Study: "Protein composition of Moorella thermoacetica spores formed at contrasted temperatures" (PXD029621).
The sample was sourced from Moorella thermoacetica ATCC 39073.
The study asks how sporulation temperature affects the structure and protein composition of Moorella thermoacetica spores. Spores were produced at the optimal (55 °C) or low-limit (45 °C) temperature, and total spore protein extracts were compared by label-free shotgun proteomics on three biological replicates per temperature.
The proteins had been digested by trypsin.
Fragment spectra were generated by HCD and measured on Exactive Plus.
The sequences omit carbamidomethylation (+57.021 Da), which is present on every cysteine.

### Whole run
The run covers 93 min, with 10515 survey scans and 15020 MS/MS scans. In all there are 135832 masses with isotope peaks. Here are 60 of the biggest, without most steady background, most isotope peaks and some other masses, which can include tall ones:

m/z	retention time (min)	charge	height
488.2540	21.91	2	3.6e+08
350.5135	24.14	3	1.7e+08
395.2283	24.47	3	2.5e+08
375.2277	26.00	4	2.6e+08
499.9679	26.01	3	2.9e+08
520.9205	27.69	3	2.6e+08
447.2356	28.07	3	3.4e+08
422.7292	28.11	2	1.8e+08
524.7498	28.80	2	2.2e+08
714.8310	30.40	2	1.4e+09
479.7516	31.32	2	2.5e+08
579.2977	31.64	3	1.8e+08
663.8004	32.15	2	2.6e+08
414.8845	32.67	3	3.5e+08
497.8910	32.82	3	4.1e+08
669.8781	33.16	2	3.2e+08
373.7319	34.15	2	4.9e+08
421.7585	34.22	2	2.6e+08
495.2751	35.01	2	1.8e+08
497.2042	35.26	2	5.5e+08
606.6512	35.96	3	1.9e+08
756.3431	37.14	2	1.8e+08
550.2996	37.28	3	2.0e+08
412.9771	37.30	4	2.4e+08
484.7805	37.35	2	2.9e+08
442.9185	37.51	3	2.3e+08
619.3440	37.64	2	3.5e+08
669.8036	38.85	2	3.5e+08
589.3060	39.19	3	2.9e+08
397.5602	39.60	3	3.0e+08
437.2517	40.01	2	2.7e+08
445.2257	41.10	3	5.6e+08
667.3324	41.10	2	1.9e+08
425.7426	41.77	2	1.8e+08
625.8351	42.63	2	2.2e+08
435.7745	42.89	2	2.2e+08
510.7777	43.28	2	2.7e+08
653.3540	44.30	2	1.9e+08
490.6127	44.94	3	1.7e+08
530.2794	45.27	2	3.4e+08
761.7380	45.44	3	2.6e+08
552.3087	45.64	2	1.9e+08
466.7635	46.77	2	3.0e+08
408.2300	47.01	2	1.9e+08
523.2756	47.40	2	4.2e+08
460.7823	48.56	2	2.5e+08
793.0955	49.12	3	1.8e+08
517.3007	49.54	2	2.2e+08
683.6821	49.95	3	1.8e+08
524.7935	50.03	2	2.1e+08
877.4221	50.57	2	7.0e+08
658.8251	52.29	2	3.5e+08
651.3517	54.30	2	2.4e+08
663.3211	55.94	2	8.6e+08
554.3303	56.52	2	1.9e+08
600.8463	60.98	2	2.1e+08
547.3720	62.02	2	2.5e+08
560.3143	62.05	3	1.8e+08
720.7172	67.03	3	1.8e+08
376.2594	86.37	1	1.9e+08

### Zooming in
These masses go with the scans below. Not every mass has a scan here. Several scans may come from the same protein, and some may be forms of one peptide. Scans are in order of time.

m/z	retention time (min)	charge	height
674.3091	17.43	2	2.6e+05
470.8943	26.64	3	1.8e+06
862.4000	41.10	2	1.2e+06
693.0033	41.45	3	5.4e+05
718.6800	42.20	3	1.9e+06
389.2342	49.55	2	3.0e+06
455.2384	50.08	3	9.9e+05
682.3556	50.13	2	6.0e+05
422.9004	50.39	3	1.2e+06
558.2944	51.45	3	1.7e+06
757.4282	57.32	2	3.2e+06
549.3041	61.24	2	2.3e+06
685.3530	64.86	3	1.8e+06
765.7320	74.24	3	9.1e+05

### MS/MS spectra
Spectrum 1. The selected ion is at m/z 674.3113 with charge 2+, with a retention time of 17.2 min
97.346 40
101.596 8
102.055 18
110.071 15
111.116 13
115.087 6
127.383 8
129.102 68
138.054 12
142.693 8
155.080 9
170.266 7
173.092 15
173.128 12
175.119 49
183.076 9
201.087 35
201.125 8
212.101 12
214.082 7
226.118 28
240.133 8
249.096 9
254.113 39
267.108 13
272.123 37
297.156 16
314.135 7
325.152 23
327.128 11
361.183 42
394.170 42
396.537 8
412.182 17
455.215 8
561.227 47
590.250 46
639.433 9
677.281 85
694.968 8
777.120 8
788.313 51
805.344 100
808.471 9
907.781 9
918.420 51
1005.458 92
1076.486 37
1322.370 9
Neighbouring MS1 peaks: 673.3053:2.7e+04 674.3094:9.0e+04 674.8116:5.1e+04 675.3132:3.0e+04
Ions assigned: [(175.119, "y1"), (361.183, "y3"), (590.250, "y6"), (677.281, "y7"), (805.344, "y8"), (918.420, "y9"), (1005.458, "y10"), (1076.486, "y11"), (201.087, "b2"), (272.123, "b3"), (788.313, "y8-NH3"), (394.170, "y8-H2O^2"), (183.076, "b2-H2O"), (254.113, "b3-H2O"), (325.152, "b4-H2O"), (412.182, "b5-H2O"), (102.055, "a1"), (173.092, "a2"), (173.128, "int SI-CO"), (201.125, "int SI")]
Suggested sequence: EAAASIQSGGDADR
Certainty: secure, 99%
Alternative assignments: none in contention
Source protein: Cytoplasmic chaperone TorD (Moth_1379, Q2RIP7)

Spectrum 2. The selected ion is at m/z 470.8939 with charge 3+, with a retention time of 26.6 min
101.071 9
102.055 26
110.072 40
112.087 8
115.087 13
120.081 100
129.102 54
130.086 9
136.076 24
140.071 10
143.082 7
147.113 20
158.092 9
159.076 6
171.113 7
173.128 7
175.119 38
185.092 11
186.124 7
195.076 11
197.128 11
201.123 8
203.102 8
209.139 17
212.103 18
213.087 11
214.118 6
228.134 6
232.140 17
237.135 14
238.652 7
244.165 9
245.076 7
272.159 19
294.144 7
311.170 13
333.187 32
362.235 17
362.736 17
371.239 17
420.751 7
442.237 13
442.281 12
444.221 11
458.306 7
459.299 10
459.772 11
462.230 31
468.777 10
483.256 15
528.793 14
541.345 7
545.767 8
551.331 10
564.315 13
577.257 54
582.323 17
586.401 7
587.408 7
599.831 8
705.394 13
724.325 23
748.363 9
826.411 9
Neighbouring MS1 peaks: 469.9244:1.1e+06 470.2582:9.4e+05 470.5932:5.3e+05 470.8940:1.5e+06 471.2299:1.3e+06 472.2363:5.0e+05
Ions assigned: none made
Suggested sequence: unidentified

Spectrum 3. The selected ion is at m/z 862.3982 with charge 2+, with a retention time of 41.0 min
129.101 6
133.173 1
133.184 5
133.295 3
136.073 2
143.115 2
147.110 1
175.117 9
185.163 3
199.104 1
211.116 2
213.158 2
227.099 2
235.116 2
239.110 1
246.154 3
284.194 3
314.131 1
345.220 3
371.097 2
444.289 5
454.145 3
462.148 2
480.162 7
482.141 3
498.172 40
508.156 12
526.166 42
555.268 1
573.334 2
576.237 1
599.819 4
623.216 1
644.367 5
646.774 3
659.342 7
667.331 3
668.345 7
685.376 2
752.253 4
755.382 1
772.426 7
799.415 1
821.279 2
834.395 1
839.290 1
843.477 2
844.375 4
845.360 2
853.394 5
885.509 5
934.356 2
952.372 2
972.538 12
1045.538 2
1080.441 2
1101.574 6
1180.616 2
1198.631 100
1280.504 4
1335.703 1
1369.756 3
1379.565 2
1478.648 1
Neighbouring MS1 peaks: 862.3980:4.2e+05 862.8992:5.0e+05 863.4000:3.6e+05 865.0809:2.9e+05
Ions assigned: none made
Suggested sequence: unknown

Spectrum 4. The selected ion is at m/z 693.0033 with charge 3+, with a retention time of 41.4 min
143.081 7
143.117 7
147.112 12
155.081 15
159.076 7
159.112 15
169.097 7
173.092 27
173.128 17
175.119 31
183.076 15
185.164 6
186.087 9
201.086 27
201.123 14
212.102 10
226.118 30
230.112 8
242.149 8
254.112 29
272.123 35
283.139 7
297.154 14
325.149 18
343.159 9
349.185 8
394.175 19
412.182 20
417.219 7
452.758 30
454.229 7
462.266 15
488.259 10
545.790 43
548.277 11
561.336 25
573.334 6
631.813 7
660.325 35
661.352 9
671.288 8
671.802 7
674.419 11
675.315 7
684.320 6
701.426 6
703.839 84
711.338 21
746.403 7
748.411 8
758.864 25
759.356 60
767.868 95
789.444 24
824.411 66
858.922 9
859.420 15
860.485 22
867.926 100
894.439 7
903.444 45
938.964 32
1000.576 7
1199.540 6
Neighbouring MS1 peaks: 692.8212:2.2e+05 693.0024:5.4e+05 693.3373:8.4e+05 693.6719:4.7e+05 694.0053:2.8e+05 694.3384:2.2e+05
Compared with scan 1, the neutral mass is about 729.38 Da heavier. Shared peaks include that scan's b2, b3 and y1.
Ions assigned: [(175.119, "y1"), (417.219, "y4"), (488.259, "y5"), (748.411, "y7"), (452.758, "y8^2"), (545.790, "y10^2"), (631.813, "y12^2"), (660.325, "y13^2"), (703.839, "y14^2"), (767.868, "y15^2"), (824.411, "y16^2"), (867.926, "y17^2"), (903.444, "y18^2"), (938.964, "y19^2"), (201.086, "b2"), (272.123, "b3"), (343.159, "b4"), (758.864, "y15-H2O^2"), (759.356, "y15-NH3^2"), (858.922, "y17-H2O^2"), (894.439, "y18-H2O^2"), (183.076, "b2-H2O"), (254.112, "b3-H2O"), (325.149, "b4-H2O"), (412.182, "b5-H2O"), (173.092, "a2"), (143.081, "int AA"), (159.076, "int AS"), (173.128, "int SI-CO"), (186.087, "int GQ"), (201.123, "int SI"), (212.102, "int AAS-H2O"), (230.112, "int AAS"), (242.149, "int IQ"), (859.420, "y17-H2O^2 iso1")]
Suggested sequence: EAAASIQSGGDADRFLAGQGR
Certainty: probable, 90%
Alternative assignments: none in contention
Source protein: Cytoplasmic chaperone TorD (Moth_1379, Q2RIP7)

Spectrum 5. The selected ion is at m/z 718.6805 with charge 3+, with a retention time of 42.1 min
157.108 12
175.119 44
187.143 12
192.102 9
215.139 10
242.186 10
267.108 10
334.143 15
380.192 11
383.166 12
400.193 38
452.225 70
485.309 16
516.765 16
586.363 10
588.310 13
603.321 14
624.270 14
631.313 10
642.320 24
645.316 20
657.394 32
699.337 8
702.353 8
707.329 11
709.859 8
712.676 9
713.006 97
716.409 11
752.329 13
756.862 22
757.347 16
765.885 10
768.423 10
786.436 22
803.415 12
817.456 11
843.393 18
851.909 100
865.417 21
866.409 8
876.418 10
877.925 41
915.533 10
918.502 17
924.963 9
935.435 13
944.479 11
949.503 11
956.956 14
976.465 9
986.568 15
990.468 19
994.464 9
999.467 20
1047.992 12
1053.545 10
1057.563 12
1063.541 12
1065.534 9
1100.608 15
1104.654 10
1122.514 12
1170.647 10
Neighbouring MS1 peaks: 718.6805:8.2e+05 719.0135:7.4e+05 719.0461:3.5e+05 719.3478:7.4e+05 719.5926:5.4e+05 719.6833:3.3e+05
Ions assigned: [(175.119, "y1"), (452.225, "y3"), (624.270, "y5"), (752.329, "y6"), (865.417, "y7"), (994.464, "y8"), (1122.514, "y9"), (756.862, "y12^2"), (877.925, "y14^2"), (935.435, "y15^2"), (999.467, "y16^2"), (400.193, "b3"), (642.320, "b5"), (876.418, "b7"), (516.765, "b8^2"), (645.316, "b10^2"), (765.885, "b12^2"), (851.909, "b14^2"), (990.468, "b16^2"), (157.108, "y1-H2O"), (383.166, "b3-NH3"), (843.393, "b14-NH3^2"), (712.676, "precursor-H2O^3"), (713.006, "precursor-NH3^3")]
Suggested sequence: RQDLEAYRQELQGDYNR
Certainty: secure, 99%
Alternative assignments: none in contention
Source protein: Cytoplasmic chaperone TorD (Moth_1379, Q2RIP7)

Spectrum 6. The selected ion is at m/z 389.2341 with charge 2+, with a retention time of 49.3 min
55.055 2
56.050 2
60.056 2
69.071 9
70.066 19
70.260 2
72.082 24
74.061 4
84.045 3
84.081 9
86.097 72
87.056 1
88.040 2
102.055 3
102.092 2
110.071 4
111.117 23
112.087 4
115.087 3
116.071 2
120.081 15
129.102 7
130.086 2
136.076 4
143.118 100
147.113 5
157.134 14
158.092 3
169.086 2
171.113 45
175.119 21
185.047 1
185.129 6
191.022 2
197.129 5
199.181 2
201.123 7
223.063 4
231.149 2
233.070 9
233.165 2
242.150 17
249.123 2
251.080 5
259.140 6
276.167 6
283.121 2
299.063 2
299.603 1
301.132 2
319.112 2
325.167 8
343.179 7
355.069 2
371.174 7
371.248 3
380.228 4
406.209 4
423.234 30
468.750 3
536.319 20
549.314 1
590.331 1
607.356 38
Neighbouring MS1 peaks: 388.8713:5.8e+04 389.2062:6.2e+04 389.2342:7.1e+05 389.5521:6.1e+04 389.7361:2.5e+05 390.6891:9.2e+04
Ions assigned: [(175.119, "y1"), (276.167, "y2"), (423.234, "y3"), (536.319, "y4"), (607.356, "y5"), (171.113, "b2"), (242.150, "b3"), (158.092, "y1-NH3"), (259.140, "y2-NH3"), (406.209, "y3-NH3"), (590.331, "y5-NH3"), (143.118, "a2"), (380.228, "precursor-H2O^2"), (157.134, "int LA-CO"), (185.129, "int LA"), (249.123, "int FT"), (74.061, "Imm-T"), (86.097, "Imm-L/I"), (112.087, "Imm-R-NH3"), (120.081, "Imm-F")]
Suggested sequence: GLALFTR
Certainty: secure, 98%
Alternative assignments: none in contention
Source protein: Cytoplasmic chaperone TorD (Moth_1379, Q2RIP7)

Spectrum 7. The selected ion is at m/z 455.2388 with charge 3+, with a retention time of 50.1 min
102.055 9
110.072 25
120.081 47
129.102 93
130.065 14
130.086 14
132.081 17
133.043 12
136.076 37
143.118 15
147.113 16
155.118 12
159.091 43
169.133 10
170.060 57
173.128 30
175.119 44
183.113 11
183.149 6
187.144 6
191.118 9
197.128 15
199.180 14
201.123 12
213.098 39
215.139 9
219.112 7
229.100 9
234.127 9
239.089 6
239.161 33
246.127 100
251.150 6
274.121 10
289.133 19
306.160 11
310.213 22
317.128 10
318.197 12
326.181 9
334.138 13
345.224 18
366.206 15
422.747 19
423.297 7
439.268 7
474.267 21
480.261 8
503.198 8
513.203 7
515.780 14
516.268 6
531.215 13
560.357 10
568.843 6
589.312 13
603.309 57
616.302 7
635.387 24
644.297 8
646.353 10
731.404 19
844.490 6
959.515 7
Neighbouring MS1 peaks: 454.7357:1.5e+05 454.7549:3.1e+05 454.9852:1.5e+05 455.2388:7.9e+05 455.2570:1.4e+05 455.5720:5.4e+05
Ions assigned: [(175.119, "y1"), (345.224, "y3"), (474.267, "y4"), (603.309, "y5"), (731.404, "y6"), (366.206, "y6^2"), (844.490, "y7"), (422.747, "y7^2"), (959.515, "y8"), (480.261, "y8^2"), (515.780, "y9^2"), (589.312, "y10^2"), (306.160, "a2"), (334.138, "int FAD"), (102.055, "Imm-E"), (120.081, "Imm-F"), (159.091, "Imm-W")]
Suggested sequence: WFADLKEEGIR
Certainty: secure, 99%
Alternative assignments: none in contention
Source protein: HAD-superfamily phosphatase subfamily IIIA (Moth_1559, Q2RI71)

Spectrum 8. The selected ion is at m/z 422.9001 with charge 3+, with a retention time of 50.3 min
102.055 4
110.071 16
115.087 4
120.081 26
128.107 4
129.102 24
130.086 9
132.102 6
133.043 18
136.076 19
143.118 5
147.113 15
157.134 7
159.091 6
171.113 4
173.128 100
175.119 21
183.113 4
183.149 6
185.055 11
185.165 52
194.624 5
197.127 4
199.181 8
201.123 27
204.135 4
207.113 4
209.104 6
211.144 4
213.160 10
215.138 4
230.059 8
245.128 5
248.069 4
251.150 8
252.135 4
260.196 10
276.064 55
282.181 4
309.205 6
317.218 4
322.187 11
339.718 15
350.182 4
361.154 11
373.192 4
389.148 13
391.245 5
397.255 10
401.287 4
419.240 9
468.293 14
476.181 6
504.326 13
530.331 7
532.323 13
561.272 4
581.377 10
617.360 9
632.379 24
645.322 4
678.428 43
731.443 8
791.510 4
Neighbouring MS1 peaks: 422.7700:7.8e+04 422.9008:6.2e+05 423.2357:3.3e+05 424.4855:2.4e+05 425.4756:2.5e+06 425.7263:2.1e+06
Ions assigned: [(147.113, "y1"), (260.196, "y2"), (397.255, "y3"), (468.293, "y4"), (581.377, "y5"), (678.428, "y6"), (339.718, "y6^2"), (791.510, "y7"), (201.123, "b2"), (361.154, "b3"), (476.181, "b4"), (129.102, "y1-H2O"), (130.086, "y1-NH3"), (183.113, "b2-H2O"), (173.128, "a2"), (282.181, "int PLA"), (322.187, "int LAH"), (389.148, "int LCD"), (419.240, "int PLAH"), (532.323, "int PLAHL"), (110.071, "Imm-H"), (133.043, "Imm-C(cam)")]
Suggested sequence: SLCDIPLAHLK
Certainty: secure, 99%
Alternative assignments: none in contention
Source protein: HAD-superfamily phosphatase subfamily IIIA (Moth_1559, Q2RI71)

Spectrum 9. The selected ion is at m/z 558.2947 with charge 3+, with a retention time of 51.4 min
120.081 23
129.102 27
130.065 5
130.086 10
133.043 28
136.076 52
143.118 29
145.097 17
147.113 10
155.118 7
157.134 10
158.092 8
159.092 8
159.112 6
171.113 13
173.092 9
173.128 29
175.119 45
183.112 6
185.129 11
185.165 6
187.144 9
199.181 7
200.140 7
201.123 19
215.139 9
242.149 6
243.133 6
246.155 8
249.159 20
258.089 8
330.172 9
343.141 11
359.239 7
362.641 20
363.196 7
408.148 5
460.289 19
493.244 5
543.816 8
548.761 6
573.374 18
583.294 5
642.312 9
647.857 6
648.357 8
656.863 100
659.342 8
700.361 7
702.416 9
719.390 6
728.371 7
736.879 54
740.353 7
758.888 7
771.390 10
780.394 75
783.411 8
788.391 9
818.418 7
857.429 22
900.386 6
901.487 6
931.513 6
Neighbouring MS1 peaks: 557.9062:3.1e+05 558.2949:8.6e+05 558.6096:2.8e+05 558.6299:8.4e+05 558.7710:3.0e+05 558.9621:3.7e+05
Ions assigned: [(175.119, "y1"), (246.155, "y2"), (359.239, "y3"), (460.289, "y4"), (573.374, "y5"), (702.416, "y6"), (543.816, "y9^2"), (656.863, "y11^2"), (736.879, "y12^2"), (780.394, "y13^2"), (201.123, "b2"), (158.092, "y1-NH3"), (647.857, "y11-H2O^2"), (648.357, "y11-NH3^2"), (728.371, "y12-NH3^2"), (771.390, "y13-H2O^2"), (183.112, "b2-H2O"), (343.141, "b3-H2O"), (173.128, "a2"), (157.134, "int LA-CO"), (185.129, "int LA"), (187.144, "int LT-CO"), (215.139, "int LT"), (243.133, "int LE"), (258.089, "int CP"), (740.353, "int PERDLE"), (133.043, "Imm-C(cam)")]
Suggested sequence: LSCPERDLELTLAR
Certainty: secure, 99%
Alternative assignments: none in contention
Source protein: Acyl-ACP thioesterase (Moth_2204, Q2RGE6)

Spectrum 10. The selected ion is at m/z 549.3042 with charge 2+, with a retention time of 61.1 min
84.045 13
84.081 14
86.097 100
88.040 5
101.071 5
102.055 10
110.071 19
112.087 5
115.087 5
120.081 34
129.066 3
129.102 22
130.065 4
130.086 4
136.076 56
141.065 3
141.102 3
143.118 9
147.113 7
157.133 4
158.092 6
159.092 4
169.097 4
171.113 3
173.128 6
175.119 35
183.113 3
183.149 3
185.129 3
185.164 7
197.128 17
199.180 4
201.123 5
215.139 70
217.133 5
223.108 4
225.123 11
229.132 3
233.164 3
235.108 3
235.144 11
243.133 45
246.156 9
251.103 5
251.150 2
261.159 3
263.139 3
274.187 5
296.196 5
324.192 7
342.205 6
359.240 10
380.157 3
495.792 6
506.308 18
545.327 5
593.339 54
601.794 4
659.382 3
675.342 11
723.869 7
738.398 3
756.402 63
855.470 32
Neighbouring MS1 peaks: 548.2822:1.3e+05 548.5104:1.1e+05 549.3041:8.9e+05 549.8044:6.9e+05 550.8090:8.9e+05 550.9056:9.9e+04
Ions assigned: [(175.119, "y1"), (246.156, "y2"), (359.240, "y3"), (506.308, "y4"), (593.339, "y5"), (756.402, "y6"), (855.470, "y7"), (243.133, "b2"), (342.205, "b3"), (158.092, "y1-NH3"), (229.132, "y2-NH3"), (738.398, "y6-H2O"), (225.123, "b2-H2O"), (324.192, "b3-H2O"), (102.055, "a1"), (215.139, "a2"), (157.133, "int LA-CO"), (185.129, "int LA"), (223.108, "int YS-CO"), (233.164, "int FL-CO"), (235.108, "int SF"), (235.144, "int VY-CO"), (251.103, "int YS"), (261.159, "int FL"), (263.139, "int VY"), (84.045, "Imm-E-H2O"), (86.097, "Imm-L/I"), (112.087, "Imm-R-NH3"), (120.081, "Imm-F"), (136.076, "Imm-Y")]
Suggested sequence: ELVYSFLAR
Certainty: secure, 99%
Alternative assignments: none in contention
Source protein: Cytoplasmic chaperone TorD (Moth_1379, Q2RIP7)

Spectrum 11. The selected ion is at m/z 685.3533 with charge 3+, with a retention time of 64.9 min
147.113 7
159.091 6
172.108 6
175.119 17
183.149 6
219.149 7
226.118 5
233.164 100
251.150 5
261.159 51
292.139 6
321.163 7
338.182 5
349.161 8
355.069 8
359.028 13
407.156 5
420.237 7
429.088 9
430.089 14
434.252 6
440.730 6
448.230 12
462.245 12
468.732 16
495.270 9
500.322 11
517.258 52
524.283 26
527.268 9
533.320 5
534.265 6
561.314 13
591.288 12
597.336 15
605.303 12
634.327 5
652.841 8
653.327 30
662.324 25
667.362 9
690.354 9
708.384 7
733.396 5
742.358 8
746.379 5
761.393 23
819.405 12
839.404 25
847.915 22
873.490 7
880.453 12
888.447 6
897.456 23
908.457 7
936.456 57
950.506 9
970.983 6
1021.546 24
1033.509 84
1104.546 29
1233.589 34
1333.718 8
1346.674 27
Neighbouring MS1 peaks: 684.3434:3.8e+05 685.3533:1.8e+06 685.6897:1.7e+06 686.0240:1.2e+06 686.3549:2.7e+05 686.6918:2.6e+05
Ions assigned: [(175.119, "y1"), (338.182, "y2"), (524.283, "y4"), (653.327, "y5"), (839.404, "y6"), (936.456, "y7"), (468.732, "y7^2"), (1033.509, "y8"), (517.258, "y8^2"), (1104.546, "y9"), (1233.589, "y10"), (1346.674, "y11"), (819.405, "y14^2"), (847.915, "y15^2"), (897.456, "y16^2"), (970.983, "y17^2"), (261.159, "b2"), (708.384, "b7"), (950.506, "b9"), (1021.546, "b10"), (888.447, "y16-H2O^2"), (233.164, "a2"), (251.150, "int HL"), (292.139, "int PGH"), (349.161, "int GPGH"), (534.265, "int PGHLE"), (605.303, "int PGHLEA"), (159.091, "Imm-W")]
Suggested sequence: LFVGPGHLEAPPWESVYR
Certainty: secure, 99%
Alternative assignments: none in contention
Source protein: Cytoplasmic chaperone TorD (Moth_1379, Q2RIP7)

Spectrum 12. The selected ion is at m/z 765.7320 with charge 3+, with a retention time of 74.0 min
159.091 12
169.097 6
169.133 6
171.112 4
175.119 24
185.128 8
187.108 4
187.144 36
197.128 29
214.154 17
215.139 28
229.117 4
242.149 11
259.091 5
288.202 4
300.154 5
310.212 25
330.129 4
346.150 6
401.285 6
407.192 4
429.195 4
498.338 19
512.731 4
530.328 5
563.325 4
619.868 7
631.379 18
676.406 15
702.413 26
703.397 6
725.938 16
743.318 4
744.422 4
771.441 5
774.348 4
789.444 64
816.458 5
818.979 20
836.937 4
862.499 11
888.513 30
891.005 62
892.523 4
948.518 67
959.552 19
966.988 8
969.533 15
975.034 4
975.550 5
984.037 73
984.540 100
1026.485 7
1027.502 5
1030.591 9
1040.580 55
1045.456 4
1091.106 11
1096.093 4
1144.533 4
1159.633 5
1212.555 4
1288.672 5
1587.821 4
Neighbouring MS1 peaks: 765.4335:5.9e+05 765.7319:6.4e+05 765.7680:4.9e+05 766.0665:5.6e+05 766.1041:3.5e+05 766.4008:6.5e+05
Ions assigned: [(175.119, "y1"), (816.458, "y7"), (984.540, "y9"), (1026.485, "b8"), (1212.555, "b9"), (159.091, "Imm-W")]
Suggested sequence: FLEEHLEQWVPALTADIQR
Certainty: probable, 90%
Alternative assignments: none in contention
Source protein: Cytoplasmic chaperone TorD (Moth_1379, Q2RIP7)

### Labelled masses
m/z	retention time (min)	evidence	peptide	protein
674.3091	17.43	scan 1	EAAASIQSGGDADR	Cytoplasmic chaperone TorD (Q2RIP7)
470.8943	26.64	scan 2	not assigned	-
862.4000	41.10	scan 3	not assigned	-
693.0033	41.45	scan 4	EAAASIQSGGDADRFLAGQGR	Cytoplasmic chaperone TorD (Q2RIP7)
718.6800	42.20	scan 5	RQDLEAYRQELQGDYNR	Cytoplasmic chaperone TorD (Q2RIP7)
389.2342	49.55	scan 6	GLALFTR	Cytoplasmic chaperone TorD (Q2RIP7)
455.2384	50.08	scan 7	WFADLKEEGIR	HAD-superfamily phosphatase subfamily IIIA (Q2RI71)
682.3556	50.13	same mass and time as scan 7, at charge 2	WFADLKEEGIR	HAD-superfamily phosphatase subfamily IIIA (Q2RI71)
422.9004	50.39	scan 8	SLCDIPLAHLK	HAD-superfamily phosphatase subfamily IIIA (Q2RI71)
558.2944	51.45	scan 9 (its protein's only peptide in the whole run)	LSCPERDLELTLAR	Acyl-ACP thioesterase (Q2RGE6) (rests on one peptide)
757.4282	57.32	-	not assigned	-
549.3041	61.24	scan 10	ELVYSFLAR	Cytoplasmic chaperone TorD (Q2RIP7)
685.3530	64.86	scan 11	LFVGPGHLEAPPWESVYR	Cytoplasmic chaperone TorD (Q2RIP7)
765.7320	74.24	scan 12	FLEEHLEQWVPALTADIQR	Cytoplasmic chaperone TorD (Q2RIP7)

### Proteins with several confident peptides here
- Scans 1, 4, 5, 6, 10, 11 and 12: 7 peptides of Cytoplasmic chaperone TorD (Moth_1379, Q2RIP7). These scans cover residues 14-22, 69-103, 152-191 and 200-206 of its 226 residues.
- Scans 7 and 8: 2 peptides of HAD-superfamily phosphatase subfamily IIIA (Moth_1559, Q2RI71). These scans cover residues 13-23 and 53-63 of its 173 residues.